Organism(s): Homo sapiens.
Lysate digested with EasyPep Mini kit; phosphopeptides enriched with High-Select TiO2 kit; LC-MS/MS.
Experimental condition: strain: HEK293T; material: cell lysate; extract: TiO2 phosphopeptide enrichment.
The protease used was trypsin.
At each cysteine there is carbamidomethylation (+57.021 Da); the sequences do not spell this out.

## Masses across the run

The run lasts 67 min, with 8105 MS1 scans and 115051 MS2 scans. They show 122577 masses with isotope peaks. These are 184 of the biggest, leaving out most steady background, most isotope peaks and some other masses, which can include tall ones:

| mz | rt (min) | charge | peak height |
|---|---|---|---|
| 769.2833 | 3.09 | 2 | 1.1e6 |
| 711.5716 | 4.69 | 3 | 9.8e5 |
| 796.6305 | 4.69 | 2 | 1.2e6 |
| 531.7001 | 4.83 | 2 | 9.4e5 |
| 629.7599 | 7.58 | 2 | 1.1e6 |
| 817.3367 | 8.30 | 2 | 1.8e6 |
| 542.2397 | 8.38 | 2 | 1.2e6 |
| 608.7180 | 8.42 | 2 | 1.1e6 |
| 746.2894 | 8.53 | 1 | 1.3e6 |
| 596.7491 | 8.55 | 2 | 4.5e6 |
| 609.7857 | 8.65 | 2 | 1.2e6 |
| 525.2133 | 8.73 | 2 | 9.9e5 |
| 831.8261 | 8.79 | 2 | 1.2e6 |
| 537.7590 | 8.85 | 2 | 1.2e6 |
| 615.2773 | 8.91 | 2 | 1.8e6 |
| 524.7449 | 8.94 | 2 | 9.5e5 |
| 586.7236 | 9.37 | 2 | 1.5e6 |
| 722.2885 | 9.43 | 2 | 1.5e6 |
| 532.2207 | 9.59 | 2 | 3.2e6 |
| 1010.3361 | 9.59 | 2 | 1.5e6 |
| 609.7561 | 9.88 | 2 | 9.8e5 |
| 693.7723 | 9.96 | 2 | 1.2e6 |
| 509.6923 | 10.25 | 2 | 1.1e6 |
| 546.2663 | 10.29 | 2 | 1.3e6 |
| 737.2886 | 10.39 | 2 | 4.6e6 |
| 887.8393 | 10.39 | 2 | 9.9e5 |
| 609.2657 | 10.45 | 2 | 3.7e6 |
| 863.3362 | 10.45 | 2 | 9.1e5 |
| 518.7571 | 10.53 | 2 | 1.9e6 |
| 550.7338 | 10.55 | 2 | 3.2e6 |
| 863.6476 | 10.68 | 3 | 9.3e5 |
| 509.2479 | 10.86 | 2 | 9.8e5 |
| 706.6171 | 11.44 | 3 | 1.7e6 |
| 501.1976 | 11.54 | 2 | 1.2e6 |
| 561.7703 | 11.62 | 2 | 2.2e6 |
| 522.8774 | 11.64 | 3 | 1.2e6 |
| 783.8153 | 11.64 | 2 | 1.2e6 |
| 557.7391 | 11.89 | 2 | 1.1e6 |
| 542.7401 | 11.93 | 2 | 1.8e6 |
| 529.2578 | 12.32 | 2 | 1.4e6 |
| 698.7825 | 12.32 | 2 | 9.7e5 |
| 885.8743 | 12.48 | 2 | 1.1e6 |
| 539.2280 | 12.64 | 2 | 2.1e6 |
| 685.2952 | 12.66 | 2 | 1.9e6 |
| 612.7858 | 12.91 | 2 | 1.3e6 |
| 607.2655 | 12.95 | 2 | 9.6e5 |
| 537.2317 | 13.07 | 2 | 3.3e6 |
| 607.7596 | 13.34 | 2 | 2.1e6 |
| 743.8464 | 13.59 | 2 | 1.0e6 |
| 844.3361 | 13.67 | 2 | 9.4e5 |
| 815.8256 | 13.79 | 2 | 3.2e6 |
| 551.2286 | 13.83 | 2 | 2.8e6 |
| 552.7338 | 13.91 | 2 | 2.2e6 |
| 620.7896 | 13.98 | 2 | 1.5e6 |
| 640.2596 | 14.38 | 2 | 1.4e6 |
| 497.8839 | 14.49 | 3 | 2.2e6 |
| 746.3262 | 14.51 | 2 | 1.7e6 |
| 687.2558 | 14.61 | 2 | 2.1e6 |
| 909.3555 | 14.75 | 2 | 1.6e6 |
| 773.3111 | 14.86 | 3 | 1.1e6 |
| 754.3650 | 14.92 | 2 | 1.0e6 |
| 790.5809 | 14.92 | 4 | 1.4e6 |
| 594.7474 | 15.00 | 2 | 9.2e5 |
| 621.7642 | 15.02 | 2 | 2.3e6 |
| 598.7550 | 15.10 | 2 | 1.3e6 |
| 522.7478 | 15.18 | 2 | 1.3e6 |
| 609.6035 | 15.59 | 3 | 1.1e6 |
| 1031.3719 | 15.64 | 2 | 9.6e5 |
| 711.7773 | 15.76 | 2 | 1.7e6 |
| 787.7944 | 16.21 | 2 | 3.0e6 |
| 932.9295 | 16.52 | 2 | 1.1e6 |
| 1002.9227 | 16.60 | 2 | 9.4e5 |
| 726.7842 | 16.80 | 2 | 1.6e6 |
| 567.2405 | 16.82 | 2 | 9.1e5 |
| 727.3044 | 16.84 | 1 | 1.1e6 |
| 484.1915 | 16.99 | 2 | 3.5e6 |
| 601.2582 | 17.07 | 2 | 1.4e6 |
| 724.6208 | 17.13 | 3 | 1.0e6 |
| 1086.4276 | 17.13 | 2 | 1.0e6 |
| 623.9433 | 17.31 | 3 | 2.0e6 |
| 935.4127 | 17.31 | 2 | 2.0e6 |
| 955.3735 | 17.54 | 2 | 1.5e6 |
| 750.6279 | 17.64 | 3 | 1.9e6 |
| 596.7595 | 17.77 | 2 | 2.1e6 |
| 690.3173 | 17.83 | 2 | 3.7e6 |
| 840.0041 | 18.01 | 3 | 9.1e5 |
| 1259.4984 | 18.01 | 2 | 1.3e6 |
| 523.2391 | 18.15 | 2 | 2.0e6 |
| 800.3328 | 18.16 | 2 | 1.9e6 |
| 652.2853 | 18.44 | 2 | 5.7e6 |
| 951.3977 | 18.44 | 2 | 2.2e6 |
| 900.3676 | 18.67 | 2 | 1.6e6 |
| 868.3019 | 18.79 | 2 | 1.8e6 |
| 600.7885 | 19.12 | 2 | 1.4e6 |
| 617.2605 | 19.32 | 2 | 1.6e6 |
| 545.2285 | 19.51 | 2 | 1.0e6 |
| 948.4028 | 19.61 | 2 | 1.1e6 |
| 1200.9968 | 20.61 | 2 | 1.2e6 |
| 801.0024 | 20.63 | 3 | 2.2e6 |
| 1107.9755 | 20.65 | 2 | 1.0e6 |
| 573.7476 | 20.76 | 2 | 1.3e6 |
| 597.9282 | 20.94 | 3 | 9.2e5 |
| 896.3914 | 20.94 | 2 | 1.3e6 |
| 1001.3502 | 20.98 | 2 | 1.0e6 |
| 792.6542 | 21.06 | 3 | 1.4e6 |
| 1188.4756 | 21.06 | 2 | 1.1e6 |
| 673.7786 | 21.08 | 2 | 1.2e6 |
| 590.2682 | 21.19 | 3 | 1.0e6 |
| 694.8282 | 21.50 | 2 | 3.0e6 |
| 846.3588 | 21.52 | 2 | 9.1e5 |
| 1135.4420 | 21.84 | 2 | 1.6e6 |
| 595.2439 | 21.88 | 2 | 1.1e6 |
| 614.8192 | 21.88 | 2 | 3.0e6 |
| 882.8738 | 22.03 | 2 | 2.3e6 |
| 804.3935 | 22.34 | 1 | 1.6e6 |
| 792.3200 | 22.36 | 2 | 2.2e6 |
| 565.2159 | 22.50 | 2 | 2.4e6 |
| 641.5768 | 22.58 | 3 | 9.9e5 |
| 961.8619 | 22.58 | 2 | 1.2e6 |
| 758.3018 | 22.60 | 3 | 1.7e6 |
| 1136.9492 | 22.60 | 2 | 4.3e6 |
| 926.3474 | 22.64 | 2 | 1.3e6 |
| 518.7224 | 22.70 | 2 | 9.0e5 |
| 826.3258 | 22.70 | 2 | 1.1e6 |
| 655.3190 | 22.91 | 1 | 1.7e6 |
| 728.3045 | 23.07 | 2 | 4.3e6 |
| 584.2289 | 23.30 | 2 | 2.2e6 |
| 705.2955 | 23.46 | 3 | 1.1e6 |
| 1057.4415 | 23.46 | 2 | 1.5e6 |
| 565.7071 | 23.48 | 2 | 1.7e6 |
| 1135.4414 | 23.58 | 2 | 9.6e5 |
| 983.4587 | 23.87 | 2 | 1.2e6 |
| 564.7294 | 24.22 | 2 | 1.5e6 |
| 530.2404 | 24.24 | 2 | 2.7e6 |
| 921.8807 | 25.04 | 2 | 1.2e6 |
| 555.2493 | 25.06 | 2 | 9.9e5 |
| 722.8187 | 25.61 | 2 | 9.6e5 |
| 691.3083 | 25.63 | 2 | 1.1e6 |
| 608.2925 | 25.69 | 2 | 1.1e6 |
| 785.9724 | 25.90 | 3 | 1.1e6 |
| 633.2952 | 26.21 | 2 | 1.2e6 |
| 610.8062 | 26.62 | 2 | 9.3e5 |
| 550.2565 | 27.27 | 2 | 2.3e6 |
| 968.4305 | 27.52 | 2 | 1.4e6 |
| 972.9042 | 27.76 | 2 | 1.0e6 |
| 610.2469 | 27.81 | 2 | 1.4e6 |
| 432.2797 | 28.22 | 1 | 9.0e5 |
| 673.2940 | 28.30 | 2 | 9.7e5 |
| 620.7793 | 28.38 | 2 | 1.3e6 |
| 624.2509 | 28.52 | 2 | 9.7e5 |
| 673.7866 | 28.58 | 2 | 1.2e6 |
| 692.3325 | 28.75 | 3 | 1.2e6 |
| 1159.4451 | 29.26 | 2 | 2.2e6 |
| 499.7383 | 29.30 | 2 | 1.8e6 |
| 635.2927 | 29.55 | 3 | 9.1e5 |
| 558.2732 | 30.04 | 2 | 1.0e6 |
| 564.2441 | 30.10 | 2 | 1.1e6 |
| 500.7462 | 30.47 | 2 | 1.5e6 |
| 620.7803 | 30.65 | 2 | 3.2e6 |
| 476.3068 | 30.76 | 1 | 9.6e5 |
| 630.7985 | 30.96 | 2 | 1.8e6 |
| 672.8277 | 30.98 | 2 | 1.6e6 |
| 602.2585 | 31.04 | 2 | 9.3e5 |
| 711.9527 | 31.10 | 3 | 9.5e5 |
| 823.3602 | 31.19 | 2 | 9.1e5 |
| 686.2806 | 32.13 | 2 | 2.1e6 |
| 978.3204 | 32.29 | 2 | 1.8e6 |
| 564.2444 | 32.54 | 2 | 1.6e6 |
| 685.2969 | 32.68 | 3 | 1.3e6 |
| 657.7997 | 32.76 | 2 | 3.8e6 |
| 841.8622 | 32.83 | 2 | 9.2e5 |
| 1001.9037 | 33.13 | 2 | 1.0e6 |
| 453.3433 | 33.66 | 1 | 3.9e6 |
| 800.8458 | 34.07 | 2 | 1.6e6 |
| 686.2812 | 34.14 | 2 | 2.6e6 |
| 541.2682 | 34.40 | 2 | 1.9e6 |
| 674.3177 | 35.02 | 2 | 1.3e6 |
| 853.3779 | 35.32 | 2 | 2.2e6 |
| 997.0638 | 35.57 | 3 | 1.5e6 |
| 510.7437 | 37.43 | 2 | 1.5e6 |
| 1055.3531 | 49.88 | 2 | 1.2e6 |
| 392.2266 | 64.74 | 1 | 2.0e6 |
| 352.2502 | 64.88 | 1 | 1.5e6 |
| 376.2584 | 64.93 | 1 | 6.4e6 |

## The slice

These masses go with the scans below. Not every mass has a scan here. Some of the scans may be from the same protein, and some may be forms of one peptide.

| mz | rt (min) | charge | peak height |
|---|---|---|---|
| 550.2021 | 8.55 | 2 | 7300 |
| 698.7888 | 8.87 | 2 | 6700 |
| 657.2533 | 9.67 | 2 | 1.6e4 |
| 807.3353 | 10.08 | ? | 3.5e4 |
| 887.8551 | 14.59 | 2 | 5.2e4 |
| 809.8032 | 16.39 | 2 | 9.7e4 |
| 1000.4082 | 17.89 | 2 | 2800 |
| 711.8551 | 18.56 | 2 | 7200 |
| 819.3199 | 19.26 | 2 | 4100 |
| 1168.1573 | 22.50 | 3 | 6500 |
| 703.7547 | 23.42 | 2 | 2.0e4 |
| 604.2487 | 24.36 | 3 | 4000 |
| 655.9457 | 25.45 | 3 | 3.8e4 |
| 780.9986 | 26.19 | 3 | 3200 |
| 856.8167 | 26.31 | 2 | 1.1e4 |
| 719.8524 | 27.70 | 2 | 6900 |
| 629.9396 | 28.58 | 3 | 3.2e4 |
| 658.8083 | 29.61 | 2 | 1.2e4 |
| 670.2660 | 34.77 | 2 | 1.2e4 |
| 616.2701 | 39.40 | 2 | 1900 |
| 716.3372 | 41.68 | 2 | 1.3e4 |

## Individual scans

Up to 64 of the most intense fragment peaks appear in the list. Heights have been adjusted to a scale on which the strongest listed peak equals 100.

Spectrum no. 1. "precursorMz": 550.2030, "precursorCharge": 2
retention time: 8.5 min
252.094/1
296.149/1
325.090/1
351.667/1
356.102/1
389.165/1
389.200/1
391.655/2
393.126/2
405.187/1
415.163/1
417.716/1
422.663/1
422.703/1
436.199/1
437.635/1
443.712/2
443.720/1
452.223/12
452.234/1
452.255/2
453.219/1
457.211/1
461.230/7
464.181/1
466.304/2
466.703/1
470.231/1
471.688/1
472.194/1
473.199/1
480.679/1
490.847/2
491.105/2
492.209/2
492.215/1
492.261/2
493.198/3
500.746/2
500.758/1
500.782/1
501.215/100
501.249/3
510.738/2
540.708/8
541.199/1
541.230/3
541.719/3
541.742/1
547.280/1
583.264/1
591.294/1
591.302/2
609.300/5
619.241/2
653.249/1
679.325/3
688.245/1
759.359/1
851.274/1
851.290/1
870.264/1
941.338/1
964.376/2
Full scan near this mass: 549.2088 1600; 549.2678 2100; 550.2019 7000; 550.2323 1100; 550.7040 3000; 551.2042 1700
Putative IDs: {"S[Phospho]RS[Phospho]PYSSR": 0.25}
Labelled peaks: y5-H2O 2+ at 296.15; b3-H3PO4 at 393.13; y7-H3PO4 2+ at 417.72; y7 2+ at 466.70; b3 at 491.11; parent-H3PO4 2+ at 501.22; parent-H2O 2+ at 541.20; y5-H2O at 591.29; y5 at 609.30; b5-H3PO4 at 653.25

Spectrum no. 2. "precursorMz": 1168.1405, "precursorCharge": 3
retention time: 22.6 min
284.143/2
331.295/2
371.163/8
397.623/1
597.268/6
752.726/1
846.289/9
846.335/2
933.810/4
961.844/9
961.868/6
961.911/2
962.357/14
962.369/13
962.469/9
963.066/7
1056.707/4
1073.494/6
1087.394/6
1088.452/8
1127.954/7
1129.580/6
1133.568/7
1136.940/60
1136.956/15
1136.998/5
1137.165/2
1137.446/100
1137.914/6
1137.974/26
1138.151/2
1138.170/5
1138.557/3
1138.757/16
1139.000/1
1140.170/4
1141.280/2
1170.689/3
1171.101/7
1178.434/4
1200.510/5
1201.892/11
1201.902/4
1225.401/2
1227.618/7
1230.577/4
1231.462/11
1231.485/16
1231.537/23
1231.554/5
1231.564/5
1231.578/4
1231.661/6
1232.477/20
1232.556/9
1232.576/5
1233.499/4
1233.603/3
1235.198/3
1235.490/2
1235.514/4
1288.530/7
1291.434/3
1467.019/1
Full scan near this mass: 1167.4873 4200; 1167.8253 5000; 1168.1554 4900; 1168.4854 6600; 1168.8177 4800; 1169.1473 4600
Putative IDs: no peptide assigned

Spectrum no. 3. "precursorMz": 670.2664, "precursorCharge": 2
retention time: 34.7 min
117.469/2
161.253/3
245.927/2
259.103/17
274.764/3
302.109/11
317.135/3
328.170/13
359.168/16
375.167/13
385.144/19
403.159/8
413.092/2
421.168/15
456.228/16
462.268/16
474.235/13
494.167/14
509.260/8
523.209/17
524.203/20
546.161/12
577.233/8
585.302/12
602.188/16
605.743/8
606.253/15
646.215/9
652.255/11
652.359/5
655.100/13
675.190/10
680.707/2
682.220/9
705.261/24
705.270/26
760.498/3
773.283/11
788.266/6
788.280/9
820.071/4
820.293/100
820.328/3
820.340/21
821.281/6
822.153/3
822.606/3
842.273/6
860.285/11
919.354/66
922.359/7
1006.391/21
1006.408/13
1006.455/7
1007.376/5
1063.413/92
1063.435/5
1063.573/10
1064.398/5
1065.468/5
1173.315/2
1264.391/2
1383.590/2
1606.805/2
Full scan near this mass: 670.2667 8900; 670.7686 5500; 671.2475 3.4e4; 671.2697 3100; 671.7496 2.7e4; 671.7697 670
Putative IDs: {"EFGSVDY[Phospho]WEK": 0.99}
Labelled peaks: b2-H2O at 259.10; b4-H2O at 403.16; b4 at 421.17; y8-H2O 2+ at 523.21; y9 2+ at 605.74; y4 at 705.26; y5 at 820.29; b7-H2O at 860.29; y6 at 919.35; y7 at 1006.39; y8 at 1063.41

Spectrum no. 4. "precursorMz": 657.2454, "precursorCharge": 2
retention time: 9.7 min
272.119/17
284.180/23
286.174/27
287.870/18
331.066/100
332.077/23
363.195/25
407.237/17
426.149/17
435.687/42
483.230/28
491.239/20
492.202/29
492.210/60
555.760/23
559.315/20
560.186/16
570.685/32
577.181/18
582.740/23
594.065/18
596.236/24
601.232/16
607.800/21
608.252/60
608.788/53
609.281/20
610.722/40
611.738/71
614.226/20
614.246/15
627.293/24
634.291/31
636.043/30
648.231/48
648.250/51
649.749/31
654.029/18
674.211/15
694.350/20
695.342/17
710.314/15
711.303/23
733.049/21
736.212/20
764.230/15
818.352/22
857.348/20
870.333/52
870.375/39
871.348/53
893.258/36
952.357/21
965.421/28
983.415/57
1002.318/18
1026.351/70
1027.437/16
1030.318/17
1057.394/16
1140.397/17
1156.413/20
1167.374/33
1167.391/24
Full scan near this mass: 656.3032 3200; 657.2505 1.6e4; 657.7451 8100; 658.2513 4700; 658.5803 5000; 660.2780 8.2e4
Putative IDs: {"SY[Phospho]LCCEHHK": 0.98}
Labelled peaks: b2 at 331.07; b3-H2O at 426.15; y7 2+ at 492.21; parent-H3PO4 2+ at 608.25; parent-H2O 2+ at 648.23; y5 at 710.31; y6 at 870.33; b6 at 893.26; y7-H2O at 965.42; y7 at 983.42; a7 at 1002.32; b7 at 1030.32; b8 at 1167.37

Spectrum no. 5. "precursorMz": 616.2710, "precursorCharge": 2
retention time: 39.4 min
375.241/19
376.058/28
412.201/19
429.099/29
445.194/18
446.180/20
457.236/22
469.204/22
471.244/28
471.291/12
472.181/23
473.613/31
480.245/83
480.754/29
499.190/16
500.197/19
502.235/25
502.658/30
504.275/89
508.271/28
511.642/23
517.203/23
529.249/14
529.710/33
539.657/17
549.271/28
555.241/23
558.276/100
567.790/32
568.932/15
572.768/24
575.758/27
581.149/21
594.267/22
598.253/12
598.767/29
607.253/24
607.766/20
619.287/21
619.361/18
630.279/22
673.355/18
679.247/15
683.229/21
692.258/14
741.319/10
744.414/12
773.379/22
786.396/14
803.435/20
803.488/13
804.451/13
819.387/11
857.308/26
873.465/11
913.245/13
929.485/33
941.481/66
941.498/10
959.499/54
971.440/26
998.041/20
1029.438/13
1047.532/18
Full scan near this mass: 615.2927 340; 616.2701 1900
Putative IDs: {"SSSS[Phospho]WIESLR": 0.85, "SSS[Phospho]SWIESLR": 0.10}
Labelled peaks, assuming the first: y3 at 375.24; b4 at 429.10; y8-H3PO4 2+ at 480.25; y4 at 504.28; b5-H3PO4 at 517.20; y8 2+ at 529.25; parent-NH3 2+ at 607.77; b6-H3PO4 at 630.28; y6 at 803.44; b7 at 857.31; y8-H3PO4 at 959.50

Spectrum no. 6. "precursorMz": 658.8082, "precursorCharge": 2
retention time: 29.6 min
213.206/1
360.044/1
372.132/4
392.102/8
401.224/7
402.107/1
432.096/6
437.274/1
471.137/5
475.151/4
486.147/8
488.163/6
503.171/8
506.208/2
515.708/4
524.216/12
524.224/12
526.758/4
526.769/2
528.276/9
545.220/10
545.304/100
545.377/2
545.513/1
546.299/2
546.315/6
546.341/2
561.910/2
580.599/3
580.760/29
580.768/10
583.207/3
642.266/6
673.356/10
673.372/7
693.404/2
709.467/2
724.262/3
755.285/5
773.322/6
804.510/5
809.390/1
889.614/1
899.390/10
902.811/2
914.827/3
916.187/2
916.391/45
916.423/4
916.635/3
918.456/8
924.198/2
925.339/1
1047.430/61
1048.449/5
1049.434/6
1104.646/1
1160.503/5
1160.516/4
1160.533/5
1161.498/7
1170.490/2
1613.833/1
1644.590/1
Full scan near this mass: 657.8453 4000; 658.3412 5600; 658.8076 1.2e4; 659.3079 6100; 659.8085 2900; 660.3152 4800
Putative IDs: {"GVLMY[Phospho]QPSSVR": 0.99}
Labelled peaks: b4 at 401.22; int. LMY[Phospho] at 488.16; y8-NH3 2+ at 515.71; y8 2+ at 524.22; y5-NH3 at 528.28; y5 at 545.30; y9 2+ at 580.76; y6 at 673.36; b6-NH3 at 755.29; y7 at 916.39; y8 at 1047.43; y9 at 1160.52

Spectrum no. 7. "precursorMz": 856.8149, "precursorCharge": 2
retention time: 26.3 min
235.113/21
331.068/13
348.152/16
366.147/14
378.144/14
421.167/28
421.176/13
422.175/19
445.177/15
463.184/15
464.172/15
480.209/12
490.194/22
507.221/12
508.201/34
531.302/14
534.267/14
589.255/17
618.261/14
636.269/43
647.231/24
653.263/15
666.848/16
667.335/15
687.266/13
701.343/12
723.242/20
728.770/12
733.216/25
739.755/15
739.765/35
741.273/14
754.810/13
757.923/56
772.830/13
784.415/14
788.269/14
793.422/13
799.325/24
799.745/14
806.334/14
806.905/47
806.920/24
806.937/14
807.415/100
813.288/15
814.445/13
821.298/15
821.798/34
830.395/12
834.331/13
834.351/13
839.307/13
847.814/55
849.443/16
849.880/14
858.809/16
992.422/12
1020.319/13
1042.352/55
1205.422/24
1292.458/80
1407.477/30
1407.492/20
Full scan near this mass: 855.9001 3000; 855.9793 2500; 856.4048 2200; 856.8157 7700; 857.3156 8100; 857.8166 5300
Putative IDs: {"AYADSYY[Phospho]YEDGGMK": 0.55, "AYADSYYY[Phospho]EDGGMK": 0.40}
Labelled peaks, assuming the first: b4 at 421.18; a5 at 480.21; b5-H2O at 490.19; y5 at 507.22; b5 at 508.20; y6-H2O at 618.26; y6 at 636.27; b6-H2O at 653.26; y12 2+ at 739.77; y7 at 799.33; y13 2+ at 821.30; parent-H2O 2+ at 847.81; y8 at 1042.35; y9 at 1205.42; y10 at 1292.46; y11 at 1407.48

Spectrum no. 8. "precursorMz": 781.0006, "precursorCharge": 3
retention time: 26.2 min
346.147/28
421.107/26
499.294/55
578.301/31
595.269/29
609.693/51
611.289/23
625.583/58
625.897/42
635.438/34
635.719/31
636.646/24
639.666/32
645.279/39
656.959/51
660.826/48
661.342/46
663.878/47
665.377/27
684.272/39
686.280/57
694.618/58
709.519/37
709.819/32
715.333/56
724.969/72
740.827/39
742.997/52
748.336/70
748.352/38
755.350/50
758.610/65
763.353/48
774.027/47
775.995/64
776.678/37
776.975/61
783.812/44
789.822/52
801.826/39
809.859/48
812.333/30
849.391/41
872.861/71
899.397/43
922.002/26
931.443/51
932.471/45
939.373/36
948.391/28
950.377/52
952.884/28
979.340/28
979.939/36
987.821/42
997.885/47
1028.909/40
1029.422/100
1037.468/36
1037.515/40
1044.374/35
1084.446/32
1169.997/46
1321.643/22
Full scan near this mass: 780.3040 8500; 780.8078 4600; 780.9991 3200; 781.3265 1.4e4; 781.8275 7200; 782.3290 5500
Putative IDs: {"GNIYYQSY[Phospho]EHRSPS[Phospho]PNIR": 0.45, "GNIYYQSYEHRS[Phospho]PS[Phospho]PNIR": 0.40}
Labelled peaks, assuming the first: y4 at 499.29; b5 at 611.29; y6-H3PO4 at 665.38; y15 3+ at 686.28; parent-H3PO4 3+ at 748.34; y6 at 763.35; b12 2+ at 789.82; y12 2+ at 801.83; b14-H3PO4 2+ at 872.86; y15-H3PO4 2+ at 979.94; y15 2+ at 1028.91

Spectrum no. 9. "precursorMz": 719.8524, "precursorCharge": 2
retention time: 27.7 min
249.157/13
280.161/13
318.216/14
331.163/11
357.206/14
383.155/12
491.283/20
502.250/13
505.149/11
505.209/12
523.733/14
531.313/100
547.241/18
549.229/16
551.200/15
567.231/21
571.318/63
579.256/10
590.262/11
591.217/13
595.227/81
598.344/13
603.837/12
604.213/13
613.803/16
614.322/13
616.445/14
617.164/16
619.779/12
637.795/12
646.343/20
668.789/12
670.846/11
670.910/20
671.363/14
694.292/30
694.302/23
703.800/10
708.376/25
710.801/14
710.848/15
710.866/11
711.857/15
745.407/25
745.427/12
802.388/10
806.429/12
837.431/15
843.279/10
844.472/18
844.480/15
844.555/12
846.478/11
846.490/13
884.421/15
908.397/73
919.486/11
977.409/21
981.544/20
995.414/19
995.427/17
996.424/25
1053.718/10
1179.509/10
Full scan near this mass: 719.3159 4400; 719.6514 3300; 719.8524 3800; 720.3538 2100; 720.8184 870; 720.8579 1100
Putative IDs: {"Y[Phospho]TLHVVDSPTVK": 0.99}
Labelled peaks: y5 at 531.31; a4 at 567.23; b4 at 595.23; y11 2+ at 598.34; b11-H2O 2+ at 637.80; y6 at 646.34; b5 at 694.29; parent-H2O 2+ at 710.85; y7 at 745.41; y8 at 844.48; b7 at 908.40; b8-H2O at 977.41; y9 at 981.54; b8 at 995.43

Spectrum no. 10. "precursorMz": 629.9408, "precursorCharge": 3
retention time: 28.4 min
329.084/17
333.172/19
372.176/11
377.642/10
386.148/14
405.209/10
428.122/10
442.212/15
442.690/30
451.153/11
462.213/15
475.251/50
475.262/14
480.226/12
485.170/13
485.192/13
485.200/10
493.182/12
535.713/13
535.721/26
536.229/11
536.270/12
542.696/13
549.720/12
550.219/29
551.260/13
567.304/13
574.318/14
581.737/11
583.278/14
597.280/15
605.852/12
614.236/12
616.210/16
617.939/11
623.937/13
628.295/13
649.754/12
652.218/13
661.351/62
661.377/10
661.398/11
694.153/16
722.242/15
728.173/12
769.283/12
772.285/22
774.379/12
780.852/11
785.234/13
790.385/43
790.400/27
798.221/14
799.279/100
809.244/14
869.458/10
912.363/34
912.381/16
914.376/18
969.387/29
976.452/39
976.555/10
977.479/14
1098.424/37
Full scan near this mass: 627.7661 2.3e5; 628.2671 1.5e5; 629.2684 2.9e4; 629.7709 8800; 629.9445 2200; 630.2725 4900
Putative IDs: {"Y[Phospho]PSHSFIGEESVAAGEK": 0.99}
Labelled peaks: y3 at 333.17; b3 at 428.12; y5 at 475.25; y10-NH3 2+ at 480.23; b8 2+ at 485.20; y11-H2O 2+ at 536.27; b9 2+ at 549.72; y6 at 574.32; parent-H3PO4 3+ at 597.28; b10 2+ at 614.24; parent-H2O 3+ at 623.94; b5 at 652.22; y7 at 661.35; y15 2+ at 774.38; y8 at 790.40; b6 at 799.28; b7 at 912.36; b8 at 969.39; y10 at 976.45; b9 at 1098.42

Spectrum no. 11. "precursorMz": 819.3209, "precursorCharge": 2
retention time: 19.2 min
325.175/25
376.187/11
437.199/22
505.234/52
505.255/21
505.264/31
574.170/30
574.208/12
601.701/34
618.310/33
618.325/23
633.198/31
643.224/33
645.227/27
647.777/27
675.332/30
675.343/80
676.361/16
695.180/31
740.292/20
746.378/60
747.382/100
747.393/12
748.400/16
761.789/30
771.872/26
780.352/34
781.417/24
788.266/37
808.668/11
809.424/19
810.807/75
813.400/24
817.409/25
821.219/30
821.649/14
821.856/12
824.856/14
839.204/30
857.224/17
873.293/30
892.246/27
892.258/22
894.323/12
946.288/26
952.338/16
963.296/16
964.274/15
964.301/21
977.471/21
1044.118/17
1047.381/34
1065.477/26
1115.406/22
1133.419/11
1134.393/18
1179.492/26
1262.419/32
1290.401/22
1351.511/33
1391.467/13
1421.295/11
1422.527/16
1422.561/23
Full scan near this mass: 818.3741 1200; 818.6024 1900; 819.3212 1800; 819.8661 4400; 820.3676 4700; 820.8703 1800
Putative IDs: {"SQY[Phospho]DSCAAGLESNR": 0.75, "SQYDS[Phospho]CAAGLESNR": 0.15, "S[Phospho]QYDSCAAGLESNR": 0.10}
Labelled peaks, assuming the first: y3 at 376.19; y4 at 505.23; y5 at 618.33; y6 at 675.34; y7 at 746.38; parent-NH3 2+ at 810.81; y8 at 817.41; b6 at 821.22; b7 at 892.26; b8 at 963.30; b10-H2O at 1115.41; b10 at 1133.42; y11 at 1179.49; b11 at 1262.42; y12 at 1422.53

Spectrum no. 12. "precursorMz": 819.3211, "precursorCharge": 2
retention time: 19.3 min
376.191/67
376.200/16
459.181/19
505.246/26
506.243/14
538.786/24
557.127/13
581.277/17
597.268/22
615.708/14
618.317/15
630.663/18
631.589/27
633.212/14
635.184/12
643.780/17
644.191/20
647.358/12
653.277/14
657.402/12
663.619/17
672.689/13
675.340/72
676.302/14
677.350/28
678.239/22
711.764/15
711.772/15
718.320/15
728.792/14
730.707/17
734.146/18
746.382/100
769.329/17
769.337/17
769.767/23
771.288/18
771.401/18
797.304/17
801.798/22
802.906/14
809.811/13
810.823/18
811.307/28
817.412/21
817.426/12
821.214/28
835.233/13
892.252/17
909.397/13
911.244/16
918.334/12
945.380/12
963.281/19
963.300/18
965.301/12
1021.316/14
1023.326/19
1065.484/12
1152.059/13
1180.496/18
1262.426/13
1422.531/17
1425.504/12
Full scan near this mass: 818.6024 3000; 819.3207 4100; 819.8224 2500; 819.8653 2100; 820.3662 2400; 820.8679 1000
Putative IDs: {"SQY[Phospho]DSCAAGLESNR": 0.65, "SQYDS[Phospho]CAAGLESNR": 0.30}
Labelled peaks, assuming the first: y3 at 376.19; b4-NH3 at 557.13; y5 at 618.32; y6 at 675.34; y12 2+ at 711.77; y7 at 746.38; y8 at 817.41; b6 at 821.21; b7 at 892.25; b8 at 963.30; b11 at 1262.43; y12 at 1422.53

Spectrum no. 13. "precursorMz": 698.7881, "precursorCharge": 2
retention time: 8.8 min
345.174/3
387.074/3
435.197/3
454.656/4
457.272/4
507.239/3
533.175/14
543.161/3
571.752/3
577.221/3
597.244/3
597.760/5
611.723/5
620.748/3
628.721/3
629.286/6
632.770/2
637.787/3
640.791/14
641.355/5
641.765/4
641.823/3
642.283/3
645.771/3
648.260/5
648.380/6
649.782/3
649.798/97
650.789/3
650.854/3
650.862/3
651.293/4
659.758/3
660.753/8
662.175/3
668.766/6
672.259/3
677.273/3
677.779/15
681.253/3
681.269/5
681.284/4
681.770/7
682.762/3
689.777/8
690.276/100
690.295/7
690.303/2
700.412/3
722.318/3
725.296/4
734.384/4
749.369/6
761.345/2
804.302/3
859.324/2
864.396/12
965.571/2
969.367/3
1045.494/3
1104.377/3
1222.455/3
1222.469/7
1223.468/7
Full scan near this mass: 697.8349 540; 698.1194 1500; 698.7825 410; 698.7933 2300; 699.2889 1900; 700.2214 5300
Putative IDs: {"SRGEYRDY[Phospho]DR": 0.95}
Labelled peaks: int. YRD at 435.20; y3 at 533.18; y8 2+ at 577.22; b9 2+ at 611.72; parent-H3PO4 2+ at 649.80; parent-H2O 2+ at 689.78; parent-NH3 2+ at 690.28; b6 at 749.37; y5 at 804.30; b7 at 864.40; b9 at 1222.46

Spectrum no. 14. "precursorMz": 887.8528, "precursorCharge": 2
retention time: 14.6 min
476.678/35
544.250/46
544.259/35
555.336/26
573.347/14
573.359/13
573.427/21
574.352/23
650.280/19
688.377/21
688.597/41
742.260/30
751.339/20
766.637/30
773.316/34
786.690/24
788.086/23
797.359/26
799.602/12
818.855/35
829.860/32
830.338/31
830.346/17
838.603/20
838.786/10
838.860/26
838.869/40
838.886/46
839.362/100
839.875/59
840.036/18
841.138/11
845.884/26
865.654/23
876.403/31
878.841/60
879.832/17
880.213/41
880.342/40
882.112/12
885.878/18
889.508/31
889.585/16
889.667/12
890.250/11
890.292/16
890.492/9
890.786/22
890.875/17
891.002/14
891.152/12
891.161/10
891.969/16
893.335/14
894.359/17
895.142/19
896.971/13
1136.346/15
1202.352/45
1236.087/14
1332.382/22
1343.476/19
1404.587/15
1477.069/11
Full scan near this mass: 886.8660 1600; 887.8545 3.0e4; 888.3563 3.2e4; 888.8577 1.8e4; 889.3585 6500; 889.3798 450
Putative IDs: {"T[Phospho]NYNDRY[Phospho]DEIRR": 0.55, "TNY[Phospho]NDRY[Phospho]DEIRR": 0.35}
Labelled peaks, assuming the first: y7 2+ at 544.26; y4-H2O at 555.34; y4 at 573.35; y9-NH3 2+ at 650.28; y5 at 688.38; y11 2+ at 797.36; parent-H3PO4 2+ at 838.86; parent-H2O 2+ at 878.84; b8 at 1202.35

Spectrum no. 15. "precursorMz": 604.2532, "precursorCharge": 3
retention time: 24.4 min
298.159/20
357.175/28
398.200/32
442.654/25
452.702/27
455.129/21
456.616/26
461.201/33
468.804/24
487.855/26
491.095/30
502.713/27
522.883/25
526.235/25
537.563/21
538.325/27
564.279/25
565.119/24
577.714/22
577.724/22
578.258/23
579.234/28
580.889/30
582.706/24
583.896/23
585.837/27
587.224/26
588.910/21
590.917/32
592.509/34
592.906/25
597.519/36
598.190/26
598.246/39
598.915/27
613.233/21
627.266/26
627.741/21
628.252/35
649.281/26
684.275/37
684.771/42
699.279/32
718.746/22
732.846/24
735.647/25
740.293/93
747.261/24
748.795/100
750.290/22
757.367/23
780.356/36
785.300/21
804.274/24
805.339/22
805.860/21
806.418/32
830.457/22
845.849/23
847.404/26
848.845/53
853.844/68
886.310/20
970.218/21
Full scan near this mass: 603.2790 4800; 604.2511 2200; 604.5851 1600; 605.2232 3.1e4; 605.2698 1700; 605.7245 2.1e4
Putative IDs: {"NSLENVY[Phospho]MY[Phospho]KPHR": 0.99}
Labelled peaks: int. LEN at 357.18; y7 2+ at 577.71; parent-H2O 3+ at 598.25; y9 2+ at 684.28; y9 2+ 13C at 684.77; y10-NH3 2+ at 740.29; y10 2+ at 748.80; b11 2+ at 750.29; y5 at 780.36; y11 2+ at 805.34; y12 2+ at 848.85

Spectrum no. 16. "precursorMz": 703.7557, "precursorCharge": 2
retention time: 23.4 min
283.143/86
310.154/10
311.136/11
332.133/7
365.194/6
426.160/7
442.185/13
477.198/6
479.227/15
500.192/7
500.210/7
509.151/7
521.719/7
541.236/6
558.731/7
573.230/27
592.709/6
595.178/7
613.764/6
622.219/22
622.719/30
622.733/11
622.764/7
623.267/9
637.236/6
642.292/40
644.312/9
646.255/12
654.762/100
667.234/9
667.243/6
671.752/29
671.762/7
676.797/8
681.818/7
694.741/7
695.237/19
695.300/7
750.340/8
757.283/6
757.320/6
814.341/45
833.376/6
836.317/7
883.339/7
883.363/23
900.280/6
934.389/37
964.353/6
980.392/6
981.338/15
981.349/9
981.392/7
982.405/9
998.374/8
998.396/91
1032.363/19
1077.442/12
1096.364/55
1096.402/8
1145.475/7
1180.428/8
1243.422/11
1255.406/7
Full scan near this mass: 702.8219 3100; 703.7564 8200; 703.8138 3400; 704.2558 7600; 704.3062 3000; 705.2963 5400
Putative IDs: {"YFDS[Phospho]GDYNM[Oxidation]AK": 0.99}
Labelled peaks: a2 at 283.14; b2 at 311.14; b3 at 426.16; y8-H3PO4 2+ at 442.19; y4 at 479.23; y10-H3PO4 2+ at 573.23; y10 2+ at 622.22; y10 2+ 13C at 622.72; y5 at 642.29; parent-H3PO4 2+ at 654.76; b6-H3PO4 at 667.23; parent-CH4SO 2+ at 671.75; parent-H2O 2+ at 694.74; parent-NH3 2+ at 695.24; y7-CH4SO at 750.34; y6 at 757.32; y7 at 814.34; y8-H3PO4 at 883.36; y8 at 981.34; y9-H3PO4 at 998.40; y9-CH4SO at 1032.36; y9 at 1096.36; y10-H3PO4 at 1145.48; y10 at 1243.42

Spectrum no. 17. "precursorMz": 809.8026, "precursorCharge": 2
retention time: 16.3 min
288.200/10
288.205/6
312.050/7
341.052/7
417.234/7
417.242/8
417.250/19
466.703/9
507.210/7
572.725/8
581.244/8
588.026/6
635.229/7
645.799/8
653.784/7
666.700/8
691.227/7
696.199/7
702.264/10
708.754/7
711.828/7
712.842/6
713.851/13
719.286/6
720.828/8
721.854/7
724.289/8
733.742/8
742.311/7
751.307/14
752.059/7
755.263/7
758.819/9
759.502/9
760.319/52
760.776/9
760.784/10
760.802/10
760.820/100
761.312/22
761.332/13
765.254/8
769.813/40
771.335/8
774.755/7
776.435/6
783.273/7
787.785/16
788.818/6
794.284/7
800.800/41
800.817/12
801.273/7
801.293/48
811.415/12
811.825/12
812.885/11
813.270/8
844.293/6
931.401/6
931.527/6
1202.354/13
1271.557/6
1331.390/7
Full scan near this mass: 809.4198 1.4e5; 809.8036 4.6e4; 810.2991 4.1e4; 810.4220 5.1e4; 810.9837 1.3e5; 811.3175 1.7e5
Putative IDs: {"TNY[Phospho]NDRY[Phospho]DEIR": 0.85, "T[Phospho]NYNDRY[Phospho]DEIR": 0.10}
Labelled peaks, assuming the first: y2 at 288.21; y3 at 417.24; y9 2+ at 702.26; parent-H3PO4 2+ at 760.82; parent-H2O 2+ at 800.80; parent-NH3 2+ at 801.29; b6 at 844.29; y6 at 931.40; b8 at 1202.35; b9 at 1331.39

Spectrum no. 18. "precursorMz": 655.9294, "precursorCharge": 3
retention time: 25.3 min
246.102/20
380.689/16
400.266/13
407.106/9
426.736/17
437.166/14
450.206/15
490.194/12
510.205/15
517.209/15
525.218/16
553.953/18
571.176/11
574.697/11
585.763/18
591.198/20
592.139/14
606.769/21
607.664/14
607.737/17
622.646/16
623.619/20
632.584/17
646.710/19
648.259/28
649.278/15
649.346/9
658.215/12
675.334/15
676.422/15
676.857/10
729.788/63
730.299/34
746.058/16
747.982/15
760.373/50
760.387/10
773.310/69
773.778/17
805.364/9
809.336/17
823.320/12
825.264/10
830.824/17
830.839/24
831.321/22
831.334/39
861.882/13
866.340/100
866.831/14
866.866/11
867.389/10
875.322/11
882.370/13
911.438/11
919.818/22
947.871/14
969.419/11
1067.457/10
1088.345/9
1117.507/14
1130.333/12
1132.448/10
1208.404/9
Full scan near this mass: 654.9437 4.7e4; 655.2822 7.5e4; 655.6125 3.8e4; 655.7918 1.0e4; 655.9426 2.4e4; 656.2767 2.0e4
Putative IDs: {"AYADSYYY[Phospho]EDGGMKPR": 0.75, "AYADSYY[Phospho]YEDGGMKPR": 0.25}
Labelled peaks, assuming the first: y7 2+ at 380.69; y3 at 400.27; int. YADS at 437.17; b5-H2O at 490.19; y10 2+ at 648.26; y11 2+ at 729.79; y7 at 760.37; y12 2+ at 773.31; y13 2+ at 830.82; y13 2+ 13C at 831.32; y14 2+ at 866.34; y15 2+ at 947.87; y9 at 1132.45

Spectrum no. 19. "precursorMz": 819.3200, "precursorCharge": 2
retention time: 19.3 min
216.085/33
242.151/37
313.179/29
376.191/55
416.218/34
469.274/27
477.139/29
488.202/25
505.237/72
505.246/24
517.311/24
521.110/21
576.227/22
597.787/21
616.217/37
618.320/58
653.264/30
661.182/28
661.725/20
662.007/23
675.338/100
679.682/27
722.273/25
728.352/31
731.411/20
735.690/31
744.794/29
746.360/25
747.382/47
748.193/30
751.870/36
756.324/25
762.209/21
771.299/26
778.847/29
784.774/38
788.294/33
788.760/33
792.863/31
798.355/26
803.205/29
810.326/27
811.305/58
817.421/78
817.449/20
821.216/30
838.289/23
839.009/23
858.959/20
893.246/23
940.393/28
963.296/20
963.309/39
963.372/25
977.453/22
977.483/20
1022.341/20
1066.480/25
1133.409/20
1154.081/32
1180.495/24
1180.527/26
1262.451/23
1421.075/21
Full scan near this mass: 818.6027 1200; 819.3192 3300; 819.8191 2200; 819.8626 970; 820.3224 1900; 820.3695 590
Putative IDs: {"S[Phospho]QYDSCAAGLESNR": 0.60, "SQY[Phospho]DSCAAGLESNR": 0.20, "SQYDS[Phospho]CAAGLESNR": 0.05}
Labelled peaks, assuming the first: int. AGL at 242.15; y3 at 376.19; y4-NH3 at 488.20; y4 at 505.24; y5 at 618.32; b5 at 661.18; y6 at 675.34; b6-H2O at 803.21; parent-H2O 2+ at 810.33; y8 at 817.42; b6 at 821.22; b8 at 963.30; y9 at 977.45; b10 at 1133.41; b11 at 1262.45

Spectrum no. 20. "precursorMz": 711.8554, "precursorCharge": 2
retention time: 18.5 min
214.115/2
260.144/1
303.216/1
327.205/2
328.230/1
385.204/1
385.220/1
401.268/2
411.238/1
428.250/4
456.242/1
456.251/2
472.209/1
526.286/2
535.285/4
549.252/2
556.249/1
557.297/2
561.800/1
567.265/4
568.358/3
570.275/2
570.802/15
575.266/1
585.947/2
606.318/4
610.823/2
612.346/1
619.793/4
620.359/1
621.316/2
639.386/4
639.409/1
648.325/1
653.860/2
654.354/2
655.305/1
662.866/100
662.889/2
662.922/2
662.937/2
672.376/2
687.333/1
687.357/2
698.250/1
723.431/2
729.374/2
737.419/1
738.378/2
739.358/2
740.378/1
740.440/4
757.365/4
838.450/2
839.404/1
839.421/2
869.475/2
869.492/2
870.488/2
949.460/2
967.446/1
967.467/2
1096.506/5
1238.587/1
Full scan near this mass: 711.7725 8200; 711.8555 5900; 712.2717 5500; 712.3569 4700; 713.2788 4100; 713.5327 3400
Putative IDs: {"LAAAEETAVS[Phospho]PRK": 0.99}
Labelled peaks: y2 at 303.22; b4 at 327.21; a5 at 428.25; b5 at 456.24; y10-H3PO4 2+ at 535.29; y4-H2O at 549.25; y4 at 567.27; y5-H3PO4 at 568.36; y11-H3PO4 2+ at 570.80; y10-H2O 2+ at 575.27; y12-H3PO4 2+ at 606.32; y11 2+ at 619.79; y6-H3PO4 at 639.39; y5-H2O at 648.33; y12 2+ at 655.31; parent-H3PO4 2+ at 662.87; a8 at 729.37; b8-H2O at 739.36; y7-H3PO4 at 740.44; b8 at 757.37; y8-H3PO4 at 869.49; y8-H2O at 949.46; y8 at 967.47; y9 at 1096.51; y11 at 1238.59

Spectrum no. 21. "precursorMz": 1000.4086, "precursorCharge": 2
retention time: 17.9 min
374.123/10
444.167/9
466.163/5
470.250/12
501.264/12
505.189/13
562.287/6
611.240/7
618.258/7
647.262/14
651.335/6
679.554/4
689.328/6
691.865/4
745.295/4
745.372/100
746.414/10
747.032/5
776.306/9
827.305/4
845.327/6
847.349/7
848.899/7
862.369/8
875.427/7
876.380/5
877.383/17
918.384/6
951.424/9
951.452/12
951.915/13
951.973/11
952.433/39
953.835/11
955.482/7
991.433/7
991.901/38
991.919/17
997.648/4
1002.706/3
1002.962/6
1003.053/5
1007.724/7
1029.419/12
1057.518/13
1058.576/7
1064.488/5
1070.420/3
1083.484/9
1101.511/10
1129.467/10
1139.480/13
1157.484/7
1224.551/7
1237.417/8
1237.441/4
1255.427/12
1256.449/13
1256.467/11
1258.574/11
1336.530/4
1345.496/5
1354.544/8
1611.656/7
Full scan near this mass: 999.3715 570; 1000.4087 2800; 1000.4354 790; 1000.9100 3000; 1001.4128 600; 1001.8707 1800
Putative IDs: {"AADSSQSES[Phospho]PSQPSDADIK": 0.90}
Labelled peaks: b7 at 647.26; y7 at 745.37; b8 at 776.31; b9-H3PO4 at 845.33; parent-H3PO4 2+ at 951.42; parent-NH3 2+ at 991.90; b11-H3PO4 at 1029.42; y10 at 1057.52; b12-H2O at 1237.44; y12-NH3 at 1336.53

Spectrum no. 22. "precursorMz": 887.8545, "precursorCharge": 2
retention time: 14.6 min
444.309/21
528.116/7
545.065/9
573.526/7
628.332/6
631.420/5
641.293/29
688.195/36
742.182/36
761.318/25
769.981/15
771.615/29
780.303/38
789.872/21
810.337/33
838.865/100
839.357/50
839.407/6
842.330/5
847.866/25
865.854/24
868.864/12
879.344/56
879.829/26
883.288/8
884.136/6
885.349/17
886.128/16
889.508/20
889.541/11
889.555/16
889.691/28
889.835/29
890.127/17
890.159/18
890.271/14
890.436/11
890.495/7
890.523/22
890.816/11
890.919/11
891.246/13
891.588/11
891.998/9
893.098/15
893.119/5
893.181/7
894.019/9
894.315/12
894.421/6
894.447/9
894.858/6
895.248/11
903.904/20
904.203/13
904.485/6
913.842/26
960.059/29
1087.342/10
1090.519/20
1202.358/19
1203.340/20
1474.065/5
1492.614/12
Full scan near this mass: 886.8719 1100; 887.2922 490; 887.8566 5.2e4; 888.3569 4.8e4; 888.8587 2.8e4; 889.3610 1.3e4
Relative to scan 17, this peptide measures about 156.10 Da heavier. Recurring here: that scan's b8. Moved by the same mass, divided by the ion's charge: that scan's y2 to 444.31 (y3 here), y9 2+ to 780.30 (y10 2+ here).
Putative IDs: {"TNY[Phospho]NDRY[Phospho]DEIRR": 0.90}
Labelled peaks: y3 at 444.31; b5 at 688.20; y10 2+ at 780.30; parent-H3PO4 2+ at 838.87; parent-NH3 2+ at 879.34; b7 at 1087.34; b8 at 1202.36

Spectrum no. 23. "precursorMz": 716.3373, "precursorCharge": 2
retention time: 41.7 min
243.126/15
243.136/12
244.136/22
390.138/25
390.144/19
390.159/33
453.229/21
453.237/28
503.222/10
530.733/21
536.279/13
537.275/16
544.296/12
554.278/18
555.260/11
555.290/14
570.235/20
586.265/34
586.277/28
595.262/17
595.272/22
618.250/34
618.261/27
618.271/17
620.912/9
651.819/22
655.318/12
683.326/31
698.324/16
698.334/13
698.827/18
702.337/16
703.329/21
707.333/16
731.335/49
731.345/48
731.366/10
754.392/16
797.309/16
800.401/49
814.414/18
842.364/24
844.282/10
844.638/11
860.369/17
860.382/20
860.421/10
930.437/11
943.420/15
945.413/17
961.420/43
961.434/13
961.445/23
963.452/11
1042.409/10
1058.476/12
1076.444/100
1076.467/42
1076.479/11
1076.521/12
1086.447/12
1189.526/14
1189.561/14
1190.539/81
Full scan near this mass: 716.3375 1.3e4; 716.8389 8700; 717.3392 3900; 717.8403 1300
Putative IDs: {"ELLDTELDLY[Phospho]K": 0.99}
Labelled peaks: b2 at 243.14; y2 at 390.14; b4-H2O at 453.24; y3 at 503.22; b5-H2O at 554.28; y9-H2O 2+ at 586.27; y9 2+ at 595.27; y4 at 618.25; y10 2+ at 651.82; b6-H2O at 683.33; parent-H2O 2+ at 707.33; y5 at 731.34; b7 at 814.41; y6-H2O at 842.36; y6 at 860.38; y7-H2O at 943.42; y7 at 961.43; y8 at 1076.44; y9 at 1189.53

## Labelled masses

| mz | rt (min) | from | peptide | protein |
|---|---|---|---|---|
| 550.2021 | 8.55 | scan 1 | S[Phospho]RS[Phospho]PYSSR (only a guess) | CDK13, if the peptide is right |
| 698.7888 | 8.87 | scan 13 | SRGEYRDY[Phospho]DR | SRRT |
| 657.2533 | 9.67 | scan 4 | SY[Phospho]LCCEHHK | METTL13 |
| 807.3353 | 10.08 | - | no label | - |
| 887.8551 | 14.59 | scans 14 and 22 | TNY[Phospho]NDRY[Phospho]DEIRR | RPL7A |
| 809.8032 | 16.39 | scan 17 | TNY[Phospho]NDRY[Phospho]DEIR (site uncertain) | RPL7A |
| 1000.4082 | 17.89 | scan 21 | AADSSQSES[Phospho]PSQPSDADIK | NFIA |
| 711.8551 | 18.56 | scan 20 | LAAAEETAVS[Phospho]PRK | PAXX |
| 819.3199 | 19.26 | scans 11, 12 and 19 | SQY[Phospho]DSCAAGLESNR (site uncertain) | IFT81 |
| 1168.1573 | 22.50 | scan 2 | no label | - |
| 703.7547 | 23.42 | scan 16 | YFDS[Phospho]GDYNM[Oxidation]AK | ENSA (or a close relative) |
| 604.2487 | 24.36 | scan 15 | NSLENVY[Phospho]MY[Phospho]KPHR | BCLAF3 |
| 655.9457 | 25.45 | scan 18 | AYADSYYY[Phospho]EDGGMKPR (site uncertain) | CCDC50 |
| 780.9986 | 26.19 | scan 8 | GNIYYQSY[Phospho]EHRSPS[Phospho]PNIR (site uncertain) | BCLAF3 |
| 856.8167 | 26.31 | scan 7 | AYADSYY[Phospho]YEDGGMK (site uncertain) | CCDC50 |
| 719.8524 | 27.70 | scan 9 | Y[Phospho]TLHVVDSPTVK | METTL13 |
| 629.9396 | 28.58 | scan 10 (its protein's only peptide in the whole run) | Y[Phospho]PSHSFIGEESVAAGEK | IMPA1 (rests on one peptide) |
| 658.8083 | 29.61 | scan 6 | GVLMY[Phospho]QPSSVR | PIAS2 |
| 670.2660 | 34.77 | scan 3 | EFGSVDY[Phospho]WEK | METTL13 |
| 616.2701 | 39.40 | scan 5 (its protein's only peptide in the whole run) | SSSS[Phospho]WIESLR (site uncertain) | ATP8B2 (rests on one peptide) |
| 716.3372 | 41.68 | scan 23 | ELLDTELDLY[Phospho]K | RBM26 |

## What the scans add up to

- Scans 3, 4 and 9: 3 peptides of eEF1A lysine and N-terminal methyltransferase (METTL13, Q8N6R0). These scans cover residues 10-19, 282-293 and 467-475 of its 699 residues.
- Scans 7 and 18: 2 peptides of Coiled-coil domain-containing protein 50 (CCDC50, Q8IVM0). These scans cover residues 139-154 of its 306 residues.
- Scans 8 and 15: 2 peptides of BCLAF1 and THRAP3 family member 3 (BCLAF3, A2AJT9). These scans cover residues 67-97 of its 711 residues.
- Scans 14, 17 and 22: 2 peptides of Large ribosomal subunit protein eL8 (RPL7A, P62424). These scans cover residues 224-235 of its 266 residues.